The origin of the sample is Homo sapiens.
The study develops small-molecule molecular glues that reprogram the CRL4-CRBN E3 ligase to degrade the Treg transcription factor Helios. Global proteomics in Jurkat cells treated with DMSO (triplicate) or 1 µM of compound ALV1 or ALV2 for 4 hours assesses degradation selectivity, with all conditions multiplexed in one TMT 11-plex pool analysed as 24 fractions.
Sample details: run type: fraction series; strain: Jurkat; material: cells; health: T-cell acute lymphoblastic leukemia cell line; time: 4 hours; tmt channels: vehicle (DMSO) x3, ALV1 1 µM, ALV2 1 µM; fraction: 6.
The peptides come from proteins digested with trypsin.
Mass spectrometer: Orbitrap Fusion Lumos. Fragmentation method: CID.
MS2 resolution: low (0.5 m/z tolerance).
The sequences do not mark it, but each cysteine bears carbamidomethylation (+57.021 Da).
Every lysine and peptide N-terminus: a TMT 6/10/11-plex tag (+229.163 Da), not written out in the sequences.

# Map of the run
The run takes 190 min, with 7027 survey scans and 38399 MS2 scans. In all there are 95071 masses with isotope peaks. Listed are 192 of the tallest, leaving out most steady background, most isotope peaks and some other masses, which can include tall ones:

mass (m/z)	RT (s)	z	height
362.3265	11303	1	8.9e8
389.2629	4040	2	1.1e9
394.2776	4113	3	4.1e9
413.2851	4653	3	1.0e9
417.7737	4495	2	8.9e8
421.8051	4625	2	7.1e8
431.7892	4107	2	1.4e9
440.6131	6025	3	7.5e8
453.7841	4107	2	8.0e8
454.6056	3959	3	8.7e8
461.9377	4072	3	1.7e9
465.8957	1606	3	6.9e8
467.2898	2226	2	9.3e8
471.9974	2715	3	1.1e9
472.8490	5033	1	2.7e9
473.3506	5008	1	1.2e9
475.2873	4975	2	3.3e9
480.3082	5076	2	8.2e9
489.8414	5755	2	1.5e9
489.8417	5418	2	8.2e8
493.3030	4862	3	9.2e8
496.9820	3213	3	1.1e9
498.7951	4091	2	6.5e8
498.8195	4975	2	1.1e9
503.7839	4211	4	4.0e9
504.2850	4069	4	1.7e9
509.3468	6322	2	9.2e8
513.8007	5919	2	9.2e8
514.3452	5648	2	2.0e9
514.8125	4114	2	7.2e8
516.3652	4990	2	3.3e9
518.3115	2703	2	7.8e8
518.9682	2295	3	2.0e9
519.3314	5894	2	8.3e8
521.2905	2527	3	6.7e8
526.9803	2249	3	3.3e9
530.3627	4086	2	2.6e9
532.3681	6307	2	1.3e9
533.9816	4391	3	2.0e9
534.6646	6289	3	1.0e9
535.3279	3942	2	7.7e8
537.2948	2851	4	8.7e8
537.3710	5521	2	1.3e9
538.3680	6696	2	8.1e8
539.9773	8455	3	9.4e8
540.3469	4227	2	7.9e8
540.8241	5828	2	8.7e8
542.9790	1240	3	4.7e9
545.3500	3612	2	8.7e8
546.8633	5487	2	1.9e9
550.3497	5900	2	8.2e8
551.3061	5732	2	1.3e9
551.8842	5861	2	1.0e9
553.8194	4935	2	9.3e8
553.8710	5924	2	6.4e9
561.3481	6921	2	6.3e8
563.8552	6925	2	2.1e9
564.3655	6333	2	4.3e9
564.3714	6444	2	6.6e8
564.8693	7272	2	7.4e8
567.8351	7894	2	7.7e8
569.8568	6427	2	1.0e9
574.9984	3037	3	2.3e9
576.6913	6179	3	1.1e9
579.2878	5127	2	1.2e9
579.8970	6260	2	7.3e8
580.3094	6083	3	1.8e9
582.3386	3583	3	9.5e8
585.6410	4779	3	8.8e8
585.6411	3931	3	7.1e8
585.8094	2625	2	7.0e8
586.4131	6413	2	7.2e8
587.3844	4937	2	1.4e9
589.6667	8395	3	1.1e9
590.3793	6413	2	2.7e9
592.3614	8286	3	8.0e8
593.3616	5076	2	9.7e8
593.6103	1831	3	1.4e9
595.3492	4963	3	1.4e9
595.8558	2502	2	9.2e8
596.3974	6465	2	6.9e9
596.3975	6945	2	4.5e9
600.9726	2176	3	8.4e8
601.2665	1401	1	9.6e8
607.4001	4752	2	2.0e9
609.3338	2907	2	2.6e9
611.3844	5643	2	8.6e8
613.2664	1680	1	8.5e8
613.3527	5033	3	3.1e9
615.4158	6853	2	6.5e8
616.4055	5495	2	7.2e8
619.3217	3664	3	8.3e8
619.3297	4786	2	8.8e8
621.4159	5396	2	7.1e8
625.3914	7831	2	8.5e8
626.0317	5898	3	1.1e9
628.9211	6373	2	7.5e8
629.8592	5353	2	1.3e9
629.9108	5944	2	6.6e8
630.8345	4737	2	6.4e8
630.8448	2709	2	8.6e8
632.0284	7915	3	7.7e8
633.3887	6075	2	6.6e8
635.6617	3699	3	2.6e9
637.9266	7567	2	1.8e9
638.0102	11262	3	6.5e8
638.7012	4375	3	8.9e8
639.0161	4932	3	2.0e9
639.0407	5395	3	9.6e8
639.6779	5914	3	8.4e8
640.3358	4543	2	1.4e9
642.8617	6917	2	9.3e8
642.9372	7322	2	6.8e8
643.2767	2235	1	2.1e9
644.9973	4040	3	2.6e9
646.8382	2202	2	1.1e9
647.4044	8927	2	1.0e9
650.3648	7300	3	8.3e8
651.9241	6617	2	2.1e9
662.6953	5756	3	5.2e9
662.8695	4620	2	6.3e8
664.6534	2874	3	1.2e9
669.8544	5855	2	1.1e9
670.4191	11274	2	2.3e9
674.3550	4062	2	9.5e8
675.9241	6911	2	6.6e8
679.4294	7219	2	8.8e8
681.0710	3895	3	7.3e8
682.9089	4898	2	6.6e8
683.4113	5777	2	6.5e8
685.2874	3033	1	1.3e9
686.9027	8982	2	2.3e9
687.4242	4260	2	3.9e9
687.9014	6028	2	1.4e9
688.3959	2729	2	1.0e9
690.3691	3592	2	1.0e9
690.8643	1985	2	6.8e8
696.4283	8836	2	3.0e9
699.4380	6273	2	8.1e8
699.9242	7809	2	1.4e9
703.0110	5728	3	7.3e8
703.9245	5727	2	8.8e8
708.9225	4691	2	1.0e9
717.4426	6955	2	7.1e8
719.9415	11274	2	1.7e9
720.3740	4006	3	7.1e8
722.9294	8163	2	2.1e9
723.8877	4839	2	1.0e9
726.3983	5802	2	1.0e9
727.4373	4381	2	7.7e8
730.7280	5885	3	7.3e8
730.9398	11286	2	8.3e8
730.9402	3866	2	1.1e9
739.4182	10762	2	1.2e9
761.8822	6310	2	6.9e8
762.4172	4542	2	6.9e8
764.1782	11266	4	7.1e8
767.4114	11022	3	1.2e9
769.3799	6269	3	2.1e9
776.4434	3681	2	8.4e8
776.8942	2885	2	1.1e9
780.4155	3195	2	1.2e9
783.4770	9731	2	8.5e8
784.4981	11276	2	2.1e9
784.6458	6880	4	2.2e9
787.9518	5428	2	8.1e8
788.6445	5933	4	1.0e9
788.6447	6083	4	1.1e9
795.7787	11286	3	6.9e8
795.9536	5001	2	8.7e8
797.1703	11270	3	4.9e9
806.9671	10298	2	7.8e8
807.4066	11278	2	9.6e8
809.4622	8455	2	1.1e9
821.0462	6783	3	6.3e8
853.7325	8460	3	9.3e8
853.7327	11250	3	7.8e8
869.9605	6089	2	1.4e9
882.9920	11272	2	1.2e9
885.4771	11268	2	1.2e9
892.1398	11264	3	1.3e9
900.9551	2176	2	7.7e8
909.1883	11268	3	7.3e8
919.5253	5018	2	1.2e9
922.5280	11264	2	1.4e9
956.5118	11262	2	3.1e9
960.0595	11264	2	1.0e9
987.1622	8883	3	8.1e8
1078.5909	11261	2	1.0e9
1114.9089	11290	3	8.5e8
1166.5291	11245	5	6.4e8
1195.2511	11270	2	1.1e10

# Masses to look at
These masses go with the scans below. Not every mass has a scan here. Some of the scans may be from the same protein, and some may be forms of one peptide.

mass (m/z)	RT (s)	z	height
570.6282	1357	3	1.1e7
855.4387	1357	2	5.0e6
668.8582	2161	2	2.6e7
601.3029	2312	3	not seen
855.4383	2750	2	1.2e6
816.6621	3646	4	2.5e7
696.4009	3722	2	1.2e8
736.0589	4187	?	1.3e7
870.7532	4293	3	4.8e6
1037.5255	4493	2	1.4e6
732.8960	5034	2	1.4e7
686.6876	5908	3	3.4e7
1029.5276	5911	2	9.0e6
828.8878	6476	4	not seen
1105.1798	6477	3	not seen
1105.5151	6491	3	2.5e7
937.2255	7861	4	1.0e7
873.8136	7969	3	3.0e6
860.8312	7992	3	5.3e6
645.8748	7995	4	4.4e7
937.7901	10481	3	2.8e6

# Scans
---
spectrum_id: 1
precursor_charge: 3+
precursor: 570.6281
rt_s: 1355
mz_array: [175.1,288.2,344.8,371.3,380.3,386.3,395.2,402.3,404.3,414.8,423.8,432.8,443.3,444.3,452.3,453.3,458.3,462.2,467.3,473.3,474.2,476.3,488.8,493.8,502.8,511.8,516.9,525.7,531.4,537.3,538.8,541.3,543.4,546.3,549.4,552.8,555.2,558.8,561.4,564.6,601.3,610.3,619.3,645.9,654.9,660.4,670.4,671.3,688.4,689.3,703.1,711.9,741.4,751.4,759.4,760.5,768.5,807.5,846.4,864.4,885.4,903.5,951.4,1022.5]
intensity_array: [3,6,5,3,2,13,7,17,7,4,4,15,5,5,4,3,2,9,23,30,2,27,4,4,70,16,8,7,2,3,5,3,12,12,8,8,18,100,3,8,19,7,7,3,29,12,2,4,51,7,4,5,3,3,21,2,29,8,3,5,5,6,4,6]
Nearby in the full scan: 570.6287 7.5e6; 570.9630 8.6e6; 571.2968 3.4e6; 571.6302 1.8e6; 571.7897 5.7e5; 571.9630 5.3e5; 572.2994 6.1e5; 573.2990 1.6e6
ID: ITSEM[+15.9949]GSASQANIR (high)
Source protein: HEAT repeat-containing protein 1 (HEATR1, Q9H583)
Interpreted peaks:
175.1: y1
288.2: y2
380.3: y7 2+
402.3: y3
423.8: y8 2+
432.8: b6 2+
452.3: y9 2+
467.3: b7-H2O 2+
473.3: y4
474.2: y4 13C
476.3: b7 2+
502.8: b8-H2O 2+
511.8: b8 2+
516.9: y10-H2O 2+
525.7: y10 2+
531.4: b3
546.3: b9-H2O 2+
555.2: b9 2+
564.6: prec-H2O 3+
601.3: y5
619.3: b10 2+
645.9: b11-H2O 2+
654.9: b11 2+
660.4: b4
670.4: y6-H2O
671.3: y6-NH3
688.4: y6
689.3: y6 13C
711.9: b12 2+
741.4: y7-H2O
759.4: y7
760.5: y7 13C
768.5: b13 2+
807.5: b5
864.4: b6
885.4: y9-H2O
903.5: y9
951.4: b7
1022.5: b8

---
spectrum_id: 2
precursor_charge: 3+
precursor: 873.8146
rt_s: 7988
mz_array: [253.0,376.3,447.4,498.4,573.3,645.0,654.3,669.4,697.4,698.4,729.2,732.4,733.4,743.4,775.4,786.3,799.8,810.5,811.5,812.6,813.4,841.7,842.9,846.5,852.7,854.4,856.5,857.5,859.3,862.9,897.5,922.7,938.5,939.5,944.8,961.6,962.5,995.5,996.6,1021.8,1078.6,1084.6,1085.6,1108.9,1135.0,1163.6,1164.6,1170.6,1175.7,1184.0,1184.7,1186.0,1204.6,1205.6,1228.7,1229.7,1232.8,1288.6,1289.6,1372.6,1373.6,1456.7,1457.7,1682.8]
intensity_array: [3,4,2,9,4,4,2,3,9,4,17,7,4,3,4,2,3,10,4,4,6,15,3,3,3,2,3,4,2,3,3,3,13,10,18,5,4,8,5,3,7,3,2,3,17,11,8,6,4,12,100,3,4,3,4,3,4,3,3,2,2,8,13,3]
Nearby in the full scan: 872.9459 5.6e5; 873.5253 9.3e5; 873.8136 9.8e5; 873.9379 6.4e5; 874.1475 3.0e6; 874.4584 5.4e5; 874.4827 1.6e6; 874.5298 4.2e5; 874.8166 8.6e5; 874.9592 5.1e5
ID: SSPPVLQGPAPAGFSQHPGLLVPH (high)
Source protein: Protein transport protein Sec16A (SEC16A, O15027)
Interpreted peaks:
253.0: y2
376.3: a2
498.4: b8 2+
645.0: y12 2+
697.4: b5
698.4: b5 13C
729.2: y14 2+
732.4: y7
733.4: y7 13C
810.5: b6
811.5: b6 13C
841.7: y17 2+
938.5: b7
944.8: b17 2+
995.5: b8
996.6: b8 13C
1084.6: y10
1085.6: y10 13C
1135.0: b21 2+
1163.6: b10
1164.6: b10 13C
1184.0: b22 2+
1288.6: y12
1289.6: y12 13C
1456.7: y14

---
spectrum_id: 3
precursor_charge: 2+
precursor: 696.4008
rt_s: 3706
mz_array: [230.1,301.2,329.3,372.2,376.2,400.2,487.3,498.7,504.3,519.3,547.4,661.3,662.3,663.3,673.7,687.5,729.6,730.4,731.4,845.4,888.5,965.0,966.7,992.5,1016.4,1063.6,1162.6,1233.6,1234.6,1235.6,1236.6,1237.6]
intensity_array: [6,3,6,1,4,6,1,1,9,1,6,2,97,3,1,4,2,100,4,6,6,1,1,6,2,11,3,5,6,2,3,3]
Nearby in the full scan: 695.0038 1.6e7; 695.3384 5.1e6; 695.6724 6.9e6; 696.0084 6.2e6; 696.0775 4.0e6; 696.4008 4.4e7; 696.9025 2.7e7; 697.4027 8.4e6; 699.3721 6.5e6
ID: VAFDPEQK (high)
Source protein: Ribosomal RNA processing protein 1 homolog B (RRP1B, Q14684)
Interpreted peaks:
301.2: a1
329.3: b1
372.2: a2
376.2: y1
400.2: b2
487.3: y2-NH3
504.3: y2
519.3: a3
547.4: b3
662.3: b4
663.3: b4 13C
687.5: prec-H2O 2+
730.4: y4
845.4: y5
888.5: b6
992.5: y6
1016.4: b7
1063.6: y7

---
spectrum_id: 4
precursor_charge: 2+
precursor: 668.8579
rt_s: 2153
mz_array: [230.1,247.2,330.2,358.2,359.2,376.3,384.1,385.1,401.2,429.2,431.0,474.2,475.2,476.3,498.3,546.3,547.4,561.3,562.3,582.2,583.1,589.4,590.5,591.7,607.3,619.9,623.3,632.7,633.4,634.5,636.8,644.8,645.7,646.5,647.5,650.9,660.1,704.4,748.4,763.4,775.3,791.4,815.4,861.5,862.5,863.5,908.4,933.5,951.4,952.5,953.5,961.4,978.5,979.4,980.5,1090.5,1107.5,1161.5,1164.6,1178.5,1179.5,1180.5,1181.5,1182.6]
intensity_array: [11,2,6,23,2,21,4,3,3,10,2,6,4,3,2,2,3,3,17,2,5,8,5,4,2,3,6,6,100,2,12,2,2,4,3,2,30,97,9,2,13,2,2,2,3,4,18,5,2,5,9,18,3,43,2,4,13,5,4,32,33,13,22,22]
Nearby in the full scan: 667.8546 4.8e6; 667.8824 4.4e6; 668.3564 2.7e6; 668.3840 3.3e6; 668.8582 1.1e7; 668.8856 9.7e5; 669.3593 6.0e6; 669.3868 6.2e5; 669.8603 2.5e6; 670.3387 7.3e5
ID: QACDAWK (high)
Source protein: RING finger protein unkempt homolog (UNK, Q9C0B0)
Interpreted peaks:
330.2: a1
358.2: b1
376.3: y1
401.2: a2
429.2: b2
561.3: a3
562.3: y2
589.4: b3
633.4: y3
634.5: y3 13C
660.1: prec-H2O 2+
704.4: b4
748.4: y4
775.3: b5
908.4: y5
933.5: a6
961.4: b6
979.4: y6
980.5: y6 13C

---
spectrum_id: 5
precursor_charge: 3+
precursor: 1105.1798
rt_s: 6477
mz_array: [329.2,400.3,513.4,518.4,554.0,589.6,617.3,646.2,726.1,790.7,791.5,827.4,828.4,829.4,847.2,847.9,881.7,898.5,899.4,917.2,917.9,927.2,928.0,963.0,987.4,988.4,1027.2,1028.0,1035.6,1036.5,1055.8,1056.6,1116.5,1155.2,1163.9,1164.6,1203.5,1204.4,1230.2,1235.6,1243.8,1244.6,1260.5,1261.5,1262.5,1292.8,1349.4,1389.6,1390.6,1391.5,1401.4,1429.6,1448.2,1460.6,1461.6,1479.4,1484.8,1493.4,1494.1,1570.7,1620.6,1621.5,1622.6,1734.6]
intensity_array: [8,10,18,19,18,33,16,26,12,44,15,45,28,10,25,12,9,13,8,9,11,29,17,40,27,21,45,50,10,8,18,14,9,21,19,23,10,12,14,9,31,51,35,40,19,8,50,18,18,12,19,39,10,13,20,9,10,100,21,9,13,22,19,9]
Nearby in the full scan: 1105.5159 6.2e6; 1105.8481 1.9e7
ID: AVLPCQ[+0.9840]HAALCELCAEGSECPICQPGR (low) / AVLPCQHAALCELCAEGSECPICQPGR selected as M+1 (very low)
Source protein: RING finger protein unkempt homolog (UNK, Q9C0B0), if the peptide is right
Interpreted peaks (best match):
329.2: y3
400.3: b2
513.4: b3
589.6: b9 2+
617.3: y5
646.2: b10 2+
790.7: b12 2+
827.4: y7
828.4: y7 13C
963.0: b15 2+
987.4: y8
988.4: y8 13C
1028.0: b16 2+
1055.8: b17 2+
1116.5: y9
1155.2: b19-H2O 2+
1163.9: b19 2+
1203.5: y10
1243.8: b20 2+
1260.5: y11
1292.8: b21 2+
1349.4: b22 2+
1389.6: y12
1390.6: y12 13C
1401.4: y24 2+
1429.6: b23 2+
1460.6: y13
1493.4: b24 2+
1570.7: b26 2+
1620.6: y14

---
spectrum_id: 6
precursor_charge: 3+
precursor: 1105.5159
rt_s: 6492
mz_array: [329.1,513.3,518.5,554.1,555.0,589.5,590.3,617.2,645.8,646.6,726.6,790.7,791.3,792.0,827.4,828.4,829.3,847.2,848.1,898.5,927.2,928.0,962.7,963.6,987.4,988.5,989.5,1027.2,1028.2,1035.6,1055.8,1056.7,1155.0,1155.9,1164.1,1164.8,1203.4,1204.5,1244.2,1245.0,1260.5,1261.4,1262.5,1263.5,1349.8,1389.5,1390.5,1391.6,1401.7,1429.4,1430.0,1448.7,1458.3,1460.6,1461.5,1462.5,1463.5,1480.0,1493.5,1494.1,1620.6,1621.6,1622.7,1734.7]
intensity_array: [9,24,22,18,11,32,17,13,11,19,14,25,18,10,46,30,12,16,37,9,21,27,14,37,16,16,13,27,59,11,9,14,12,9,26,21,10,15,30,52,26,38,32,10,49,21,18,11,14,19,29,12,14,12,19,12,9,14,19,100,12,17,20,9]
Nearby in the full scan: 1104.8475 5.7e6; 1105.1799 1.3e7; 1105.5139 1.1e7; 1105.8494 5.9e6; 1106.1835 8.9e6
ID: AVLPCQHAALCELCAEGSECPICQPGR selected as M+2 (high)
Source protein: RING finger protein unkempt homolog (UNK, Q9C0B0)
Interpreted peaks:
329.1: y3
513.3: b3
518.5: b7 2+
554.1: b8 2+
589.5: b9 2+
617.2: y5
645.8: b10 2+
790.7: b12 2+
827.4: y7
828.4: y7 13C
847.2: b13 2+
898.5: b6
927.2: b14 2+
962.7: b15 2+
987.4: y8
1027.2: b16 2+
1035.6: b7
1055.8: b17 2+
1203.4: y10
1260.5: y11
1389.5: y12
1390.5: y12 13C
1460.6: y13
1620.6: y14

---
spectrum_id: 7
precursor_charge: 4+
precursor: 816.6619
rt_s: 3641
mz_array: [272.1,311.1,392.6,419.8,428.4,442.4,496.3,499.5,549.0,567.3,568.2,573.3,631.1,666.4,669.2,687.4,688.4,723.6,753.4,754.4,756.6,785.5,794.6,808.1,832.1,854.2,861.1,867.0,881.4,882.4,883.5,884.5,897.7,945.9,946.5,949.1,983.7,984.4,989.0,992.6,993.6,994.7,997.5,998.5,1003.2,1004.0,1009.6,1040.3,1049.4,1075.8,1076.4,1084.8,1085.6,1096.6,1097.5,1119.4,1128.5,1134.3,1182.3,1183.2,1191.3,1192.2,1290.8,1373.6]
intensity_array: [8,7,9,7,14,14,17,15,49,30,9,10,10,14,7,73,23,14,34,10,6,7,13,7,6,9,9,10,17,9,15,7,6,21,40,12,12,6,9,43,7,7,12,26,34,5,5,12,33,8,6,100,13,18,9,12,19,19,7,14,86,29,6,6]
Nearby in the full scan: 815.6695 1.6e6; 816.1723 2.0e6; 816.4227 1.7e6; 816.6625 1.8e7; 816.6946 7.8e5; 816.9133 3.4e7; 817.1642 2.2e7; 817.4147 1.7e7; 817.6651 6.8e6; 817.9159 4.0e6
ID: TLENPVNVYNPSHSDSLASQQSVASHPR (high)
Source protein: Protein transport protein Sec16A (SEC16A, O15027)
Interpreted peaks:
272.1: y2
442.4: b6 2+
496.3: y4
499.5: b7 2+
549.0: y10 2+ or b8 2+
567.3: y5
568.2: y5 13C
573.3: b3
631.1: y18 3+
666.4: y6
687.4: b4
688.4: b4 13C
723.6: y20 3+
753.4: y7
754.4: y7 13C
785.5: y15 2+
794.6: y22 3+
881.4: y8
882.4: y8 13C
883.5: b6
884.5: b6 13C
945.9: y18 2+
949.1: b15 2+
983.7: b16-H2O 2+
992.6: b16 2+
997.5: b7
998.5: b26 3+
1003.2: y19 2+
1009.6: y9
1049.4: b17 2+
1084.8: y20 2+ or b18 2+
1096.6: b8 or y10
1128.5: b19 2+
1134.3: y21 2+
1183.2: b20-H2O 2+
1191.3: y22 2+
1290.8: b22-H2O 2+
1373.6: b10

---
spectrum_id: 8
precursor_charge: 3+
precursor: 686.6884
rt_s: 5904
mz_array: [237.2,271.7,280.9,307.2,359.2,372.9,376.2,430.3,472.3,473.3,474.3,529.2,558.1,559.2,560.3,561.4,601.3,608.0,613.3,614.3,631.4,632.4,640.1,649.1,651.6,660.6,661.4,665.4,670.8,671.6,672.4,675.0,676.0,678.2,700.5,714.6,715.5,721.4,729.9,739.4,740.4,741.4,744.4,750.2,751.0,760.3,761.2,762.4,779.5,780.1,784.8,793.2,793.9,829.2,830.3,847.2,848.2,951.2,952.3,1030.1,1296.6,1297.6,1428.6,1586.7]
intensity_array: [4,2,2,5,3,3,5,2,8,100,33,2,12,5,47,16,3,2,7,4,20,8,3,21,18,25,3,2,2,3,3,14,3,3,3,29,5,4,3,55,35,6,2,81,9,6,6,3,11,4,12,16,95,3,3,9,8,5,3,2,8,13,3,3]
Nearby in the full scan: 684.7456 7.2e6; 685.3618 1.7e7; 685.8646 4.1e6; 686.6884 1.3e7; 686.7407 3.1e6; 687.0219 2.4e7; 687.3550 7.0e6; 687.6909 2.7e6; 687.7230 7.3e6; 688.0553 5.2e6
ID: ELGPLPDDDDMASPK (high)
Source protein: Protein polybromo-1 (PBRM1, Q86U86)
Interpreted peaks:
280.9: y3 2+
376.2: y1
472.3: b2
473.3: y2
474.3: y2 13C
529.2: b3
560.3: y3
561.4: y3 13C
613.3: y4-H2O
614.3: y4-H2O 13C
631.4: y4
632.4: y4 13C
649.1: b10 2+
651.6: y10-H2O 2+ or y10-NH3 2+
660.6: y10 2+
714.6: b11 2+
721.4: b5-H2O
739.4: b5
744.4: y5-H2O
750.2: b12 2+
793.9: y13 2+
1296.6: b10
1586.7: y13

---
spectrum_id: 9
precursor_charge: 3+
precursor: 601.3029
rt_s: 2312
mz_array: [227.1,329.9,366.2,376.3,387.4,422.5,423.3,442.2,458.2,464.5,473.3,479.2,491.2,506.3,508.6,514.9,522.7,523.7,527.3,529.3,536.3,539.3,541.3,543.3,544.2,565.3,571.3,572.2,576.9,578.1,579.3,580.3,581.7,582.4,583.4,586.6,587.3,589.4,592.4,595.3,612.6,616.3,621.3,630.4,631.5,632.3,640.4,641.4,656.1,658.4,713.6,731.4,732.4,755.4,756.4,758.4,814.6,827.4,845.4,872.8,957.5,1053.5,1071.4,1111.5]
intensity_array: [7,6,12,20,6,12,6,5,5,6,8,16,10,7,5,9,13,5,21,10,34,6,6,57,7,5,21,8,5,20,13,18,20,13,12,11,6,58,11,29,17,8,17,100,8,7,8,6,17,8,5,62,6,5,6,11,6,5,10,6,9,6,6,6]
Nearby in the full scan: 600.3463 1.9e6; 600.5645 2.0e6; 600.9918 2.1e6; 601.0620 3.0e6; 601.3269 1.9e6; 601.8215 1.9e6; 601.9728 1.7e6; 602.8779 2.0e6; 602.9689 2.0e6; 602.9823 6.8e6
ID: EVLCPESQSPN[+0.9840]GVR (fairly high)
Source protein: Ribosomal RNA processing protein 1 homolog B (RRP1B, Q14684)
Interpreted peaks:
366.2: b4 2+
458.2: b2
522.7: b7 2+
527.3: y10-H2O 2+
536.3: y10 2+
543.3: y5
544.2: y5 13C
571.3: b3
572.2: b3 13C
578.1: b8-H2O 2+
595.3: prec-H2O 3+
616.3: y11 2+
621.3: b9-H2O 2+
630.4: y6 or b9 2+
731.4: b4
732.4: b4 13C
758.4: y7
814.6: b13 2+
845.4: y8
957.5: b6
1053.5: y10-H2O
1071.4: y10

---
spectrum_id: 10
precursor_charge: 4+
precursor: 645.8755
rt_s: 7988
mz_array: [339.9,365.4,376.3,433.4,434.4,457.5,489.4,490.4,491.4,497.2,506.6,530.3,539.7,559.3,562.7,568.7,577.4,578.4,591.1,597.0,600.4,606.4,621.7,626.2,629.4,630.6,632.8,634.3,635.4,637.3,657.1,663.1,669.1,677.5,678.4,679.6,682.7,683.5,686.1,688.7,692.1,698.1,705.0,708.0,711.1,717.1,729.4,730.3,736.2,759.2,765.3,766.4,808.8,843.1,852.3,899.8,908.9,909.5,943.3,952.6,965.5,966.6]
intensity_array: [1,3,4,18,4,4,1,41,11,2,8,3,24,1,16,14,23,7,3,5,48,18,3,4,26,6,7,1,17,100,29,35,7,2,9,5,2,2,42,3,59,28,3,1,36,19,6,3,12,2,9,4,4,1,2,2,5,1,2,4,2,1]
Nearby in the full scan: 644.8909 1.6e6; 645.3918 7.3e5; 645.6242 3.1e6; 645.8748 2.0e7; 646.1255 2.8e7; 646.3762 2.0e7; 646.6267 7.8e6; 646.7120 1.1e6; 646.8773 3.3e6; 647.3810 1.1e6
ID: KQELFHQFVSLSTSGGK (high)
Source protein: HEAT repeat-containing protein 1 (HEATR1, Q9H583)
Interpreted peaks:
376.3: y1
433.4: y2
434.4: y2 13C
490.4: y3
491.4: y3 13C
539.7: b9 3+
568.7: b10 3+
577.4: y4
578.4: y4 13C
606.4: y10 2+ or b11 3+
635.4: b12 3+
678.4: y5
679.6: y5 13C
698.1: b14 3+
717.1: b15 3+
736.2: b16 3+
759.2: b8 2+
765.3: y6
766.4: y6 13C
808.8: b9 2+
852.3: b10 2+
965.5: y8
966.6: y8 13C

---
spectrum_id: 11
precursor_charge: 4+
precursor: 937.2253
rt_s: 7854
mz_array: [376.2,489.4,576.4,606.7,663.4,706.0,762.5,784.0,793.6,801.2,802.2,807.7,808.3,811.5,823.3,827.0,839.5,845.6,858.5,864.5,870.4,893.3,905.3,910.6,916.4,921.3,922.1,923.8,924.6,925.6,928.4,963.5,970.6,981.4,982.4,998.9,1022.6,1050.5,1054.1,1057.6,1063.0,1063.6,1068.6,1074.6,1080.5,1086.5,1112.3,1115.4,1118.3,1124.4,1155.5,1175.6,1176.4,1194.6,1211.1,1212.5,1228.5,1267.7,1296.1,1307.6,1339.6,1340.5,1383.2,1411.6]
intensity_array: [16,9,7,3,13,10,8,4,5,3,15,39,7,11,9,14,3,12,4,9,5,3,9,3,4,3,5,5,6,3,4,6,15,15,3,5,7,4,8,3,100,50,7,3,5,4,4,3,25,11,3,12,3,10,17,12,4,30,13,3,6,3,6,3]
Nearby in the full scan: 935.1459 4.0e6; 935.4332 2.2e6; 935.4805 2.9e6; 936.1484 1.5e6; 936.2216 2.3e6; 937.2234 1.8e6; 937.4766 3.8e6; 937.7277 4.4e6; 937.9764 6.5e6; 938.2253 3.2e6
ID: VMSNLVEHN[+0.9840]GVLESEAGQPQALGSSGTCSSLK (medium) / VMSN[+0.9840]LVEHNGVLESEAGQPQALGSSGTCSSLK (very low)
Source protein: Ribosomal RNA processing protein 1 homolog B (RRP1B, Q14684)
Interpreted peaks (best match):
376.2: y1
489.4: y2
576.4: y3
663.4: y4
706.0: b11 2+
762.5: b12 2+
811.5: y14 2+
823.3: y5
827.0: b13 2+
870.4: b14 2+
924.6: y6
925.6: y6 13C
963.5: y7-H2O
970.6: b16 2+
981.4: y7
982.4: y7 13C
998.9: b17 2+
1050.5: y8-H2O
1054.1: b18-H2O 2+
1063.0: b18 2+
1068.6: y8
1155.5: y9
1175.6: b20 2+
1194.6: y10-H2O
1211.1: b21 2+
1212.5: y10
1267.7: b22 2+
1296.1: b23 2+
1307.6: y11-H2O
1339.6: b24 2+
1383.2: b25 2+
1411.6: b26 2+

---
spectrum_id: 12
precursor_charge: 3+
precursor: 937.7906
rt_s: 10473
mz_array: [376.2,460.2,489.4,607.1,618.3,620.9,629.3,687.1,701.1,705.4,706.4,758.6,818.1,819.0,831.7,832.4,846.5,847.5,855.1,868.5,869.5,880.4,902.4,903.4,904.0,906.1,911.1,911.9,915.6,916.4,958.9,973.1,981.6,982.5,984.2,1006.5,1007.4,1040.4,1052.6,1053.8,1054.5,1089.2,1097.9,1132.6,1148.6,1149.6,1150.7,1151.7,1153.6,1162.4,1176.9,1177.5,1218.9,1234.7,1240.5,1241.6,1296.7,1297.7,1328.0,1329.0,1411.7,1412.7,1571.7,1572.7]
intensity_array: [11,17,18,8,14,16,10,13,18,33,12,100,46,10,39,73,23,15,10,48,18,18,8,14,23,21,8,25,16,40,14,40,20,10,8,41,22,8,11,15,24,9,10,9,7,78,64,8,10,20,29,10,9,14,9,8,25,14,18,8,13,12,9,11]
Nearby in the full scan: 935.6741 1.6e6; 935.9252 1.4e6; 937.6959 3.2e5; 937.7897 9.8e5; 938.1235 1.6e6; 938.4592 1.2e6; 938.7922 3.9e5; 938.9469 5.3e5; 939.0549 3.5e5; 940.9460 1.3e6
ID: DDWTVCPHCDFPALYSELK (high)
Source protein: WD repeat-containing protein 19 (WDR19, Q8NEZ3)
Interpreted peaks:
376.2: y1
460.2: b2
489.4: y2
618.3: y3 or a3
620.9: b8 2+
701.1: b9 2+
705.4: y4
758.6: b10 2+
831.7: b11 2+
855.1: y12 2+
868.5: y5
869.5: y5 13C
880.4: b12 2+
903.4: y13 2+
981.6: y6
982.5: y6 13C
1006.5: b6
1007.4: b6 13C
1052.6: y7
1097.9: b16 2+
1132.6: y8-NH3
1149.6: y8
1150.7: y8 13C
1162.4: b17 2+
1176.9: y17 2+
1218.9: b18 2+
1240.5: b8
1241.6: b8 13C
1296.7: y9
1297.7: y9 13C
1411.7: y10
1412.7: y10 13C
1571.7: y11

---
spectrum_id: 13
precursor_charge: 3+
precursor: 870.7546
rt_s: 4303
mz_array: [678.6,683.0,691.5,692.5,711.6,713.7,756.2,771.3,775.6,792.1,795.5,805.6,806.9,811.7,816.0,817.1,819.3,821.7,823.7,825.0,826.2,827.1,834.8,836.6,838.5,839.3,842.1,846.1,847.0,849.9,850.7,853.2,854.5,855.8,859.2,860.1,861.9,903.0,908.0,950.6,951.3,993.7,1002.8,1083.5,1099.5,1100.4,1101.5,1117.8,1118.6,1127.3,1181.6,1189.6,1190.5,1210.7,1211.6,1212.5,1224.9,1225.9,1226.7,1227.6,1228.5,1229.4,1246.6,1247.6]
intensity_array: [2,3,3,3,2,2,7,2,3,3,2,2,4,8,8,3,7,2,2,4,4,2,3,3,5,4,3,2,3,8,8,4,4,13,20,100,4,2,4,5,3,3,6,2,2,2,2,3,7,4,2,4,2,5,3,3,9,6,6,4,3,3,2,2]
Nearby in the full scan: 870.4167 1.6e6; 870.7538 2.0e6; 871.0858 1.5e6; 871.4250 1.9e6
ID: unassigned

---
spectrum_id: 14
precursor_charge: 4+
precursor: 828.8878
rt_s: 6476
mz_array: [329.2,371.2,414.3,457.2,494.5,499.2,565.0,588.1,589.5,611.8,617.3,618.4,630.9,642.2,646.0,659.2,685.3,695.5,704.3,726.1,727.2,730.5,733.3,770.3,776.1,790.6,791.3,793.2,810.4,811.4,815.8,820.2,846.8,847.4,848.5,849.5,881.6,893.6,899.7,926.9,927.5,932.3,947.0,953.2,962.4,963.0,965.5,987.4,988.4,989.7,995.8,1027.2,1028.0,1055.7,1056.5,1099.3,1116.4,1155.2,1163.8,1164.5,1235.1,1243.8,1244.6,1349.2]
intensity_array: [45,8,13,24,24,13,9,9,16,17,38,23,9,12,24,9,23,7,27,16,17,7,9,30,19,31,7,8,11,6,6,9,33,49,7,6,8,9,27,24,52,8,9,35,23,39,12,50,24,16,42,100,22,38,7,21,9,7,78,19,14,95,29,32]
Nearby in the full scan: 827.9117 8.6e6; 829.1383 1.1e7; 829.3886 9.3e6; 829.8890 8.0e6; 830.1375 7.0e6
ID: AVLPCQHAALCELCAEGSECPICQPGR (high)
Source protein: RING finger protein unkempt homolog (UNK, Q9C0B0)
Interpreted peaks:
329.2: y3
414.3: y7 2+
457.2: y4
494.5: y8 2+
589.5: b9 2+
617.3: y5
630.9: y11 2+
646.0: b10 2+
695.5: y12 2+
726.1: b11 2+
770.3: b5
790.6: b12 2+
810.4: y7-NH3
811.4: y7-NH3 13C
847.4: b13 2+
926.9: b14 2+
932.3: y16 2+
962.4: b15 2+
987.4: y8
988.4: y8 13C
1027.2: b16 2+
1055.7: b17 2+
1099.3: b18 2+
1116.4: y9
1163.8: b19 2+
1243.8: b20 2+

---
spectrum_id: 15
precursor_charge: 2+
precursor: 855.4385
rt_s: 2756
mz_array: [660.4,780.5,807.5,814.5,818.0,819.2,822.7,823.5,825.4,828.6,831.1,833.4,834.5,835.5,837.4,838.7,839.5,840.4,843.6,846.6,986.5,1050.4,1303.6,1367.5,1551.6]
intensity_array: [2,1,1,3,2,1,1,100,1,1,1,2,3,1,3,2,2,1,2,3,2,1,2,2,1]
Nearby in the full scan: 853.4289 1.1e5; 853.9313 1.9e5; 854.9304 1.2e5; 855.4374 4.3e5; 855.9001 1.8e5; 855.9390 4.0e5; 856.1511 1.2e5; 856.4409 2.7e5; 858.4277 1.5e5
ID: ITSEM[+15.9949]GSASQANIR (fairly high)
Source protein: HEAT repeat-containing protein 1 (HEATR1, Q9H583)
Interpreted peaks:
1367.5: y13

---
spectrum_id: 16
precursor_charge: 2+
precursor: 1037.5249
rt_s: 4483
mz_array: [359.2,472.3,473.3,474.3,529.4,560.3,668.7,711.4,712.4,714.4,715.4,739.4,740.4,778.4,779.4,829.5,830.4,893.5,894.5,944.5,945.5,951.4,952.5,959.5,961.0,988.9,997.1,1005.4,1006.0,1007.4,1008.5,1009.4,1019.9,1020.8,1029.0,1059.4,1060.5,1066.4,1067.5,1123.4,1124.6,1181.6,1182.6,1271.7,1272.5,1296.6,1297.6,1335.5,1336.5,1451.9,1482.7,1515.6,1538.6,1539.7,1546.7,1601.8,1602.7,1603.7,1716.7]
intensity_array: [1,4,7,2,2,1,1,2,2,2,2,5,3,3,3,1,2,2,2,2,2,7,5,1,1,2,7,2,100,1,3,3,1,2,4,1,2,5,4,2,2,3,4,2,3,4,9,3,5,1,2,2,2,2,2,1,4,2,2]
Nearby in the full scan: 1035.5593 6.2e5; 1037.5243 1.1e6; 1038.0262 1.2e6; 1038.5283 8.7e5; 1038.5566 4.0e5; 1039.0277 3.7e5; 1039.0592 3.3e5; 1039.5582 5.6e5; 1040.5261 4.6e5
Compared with scan 8, the neutral mass is about 15.99 Da heavier. The peaks in common include scan 8's b2, b5, b10, y2 and y3. Shifted by that mass: scan 8's y13 to 1602.7.
ID: ELGPLPDDDDM[+15.9949]ASPK (high)
Source protein: Protein polybromo-1 (PBRM1, Q86U86)
Interpreted peaks:
472.3: b2
473.3: y2
474.3: y2 13C
560.3: y3
739.4: b5
778.4: y5
893.5: y6
951.4: b7
952.5: b7 13C
1008.5: y7
1066.4: b8
1181.6: b9
1296.6: b10
1335.5: y10
1602.7: y13
1603.7: y13 13C

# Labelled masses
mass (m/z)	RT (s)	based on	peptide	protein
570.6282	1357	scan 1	ITSEM[+15.9949]GSASQANIR	HEATR1
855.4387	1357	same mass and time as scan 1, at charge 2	ITSEM[+15.9949]GSASQANIR	HEATR1
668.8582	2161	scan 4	QACDAWK	UNK
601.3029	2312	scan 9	EVLCPESQSPN[+0.9840]GVR	RRP1B
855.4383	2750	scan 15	ITSEM[+15.9949]GSASQANIR	HEATR1
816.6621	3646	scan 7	TLENPVNVYNPSHSDSLASQQSVASHPR	SEC16A
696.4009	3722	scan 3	VAFDPEQK	RRP1B
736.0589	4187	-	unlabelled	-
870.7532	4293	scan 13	unlabelled	-
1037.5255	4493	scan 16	ELGPLPDDDDM[+15.9949]ASPK	PBRM1
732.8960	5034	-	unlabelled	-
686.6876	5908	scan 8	ELGPLPDDDDMASPK	PBRM1
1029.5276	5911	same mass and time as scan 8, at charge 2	ELGPLPDDDDMASPK	PBRM1
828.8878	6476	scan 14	AVLPCQHAALCELCAEGSECPICQPGR	UNK
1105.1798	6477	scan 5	AVLPCQ[+0.9840]HAALCELCAEGSECPICQPGR (only a guess)	UNK, if the peptide is right
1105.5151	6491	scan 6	AVLPCQHAALCELCAEGSECPICQPGR selected as M+2	UNK
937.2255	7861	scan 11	VMSNLVEHN[+0.9840]GVLESEAGQPQALGSSGTCSSLK (site uncertain)	RRP1B
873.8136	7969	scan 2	SSPPVLQGPAPAGFSQHPGLLVPH	SEC16A
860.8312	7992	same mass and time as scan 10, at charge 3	KQELFHQFVSLSTSGGK	HEATR1
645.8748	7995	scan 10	KQELFHQFVSLSTSGGK	HEATR1
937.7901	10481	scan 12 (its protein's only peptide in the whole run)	DDWTVCPHCDFPALYSELK	WDR19 (rests on one peptide)

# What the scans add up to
- Scans 1, 10 and 15: 2 peptides of HEAT repeat-containing protein 1 (HEATR1, Q9H583). These scans cover residues 456-472 and 1792-1805 of its 2144 residues.
- Scans 2 and 7: 2 peptides of Protein transport protein Sec16A (SEC16A, O15027). These scans cover residues 73-96 and 1001-1028 of its 2357 residues.
- Scans 3, 9 and 11: 3 peptides of Ribosomal RNA processing protein 1 homolog B (RRP1B, Q14684). These scans cover residues 152-165, 601-632 and 713-720 of its 758 residues.
- Scans 4, 6 and 14: 2 peptides of RING finger protein unkempt homolog (UNK, Q9C0B0). These scans cover residues 673-679 and 778-804 of its 810 residues. Scan 5 may belong here too.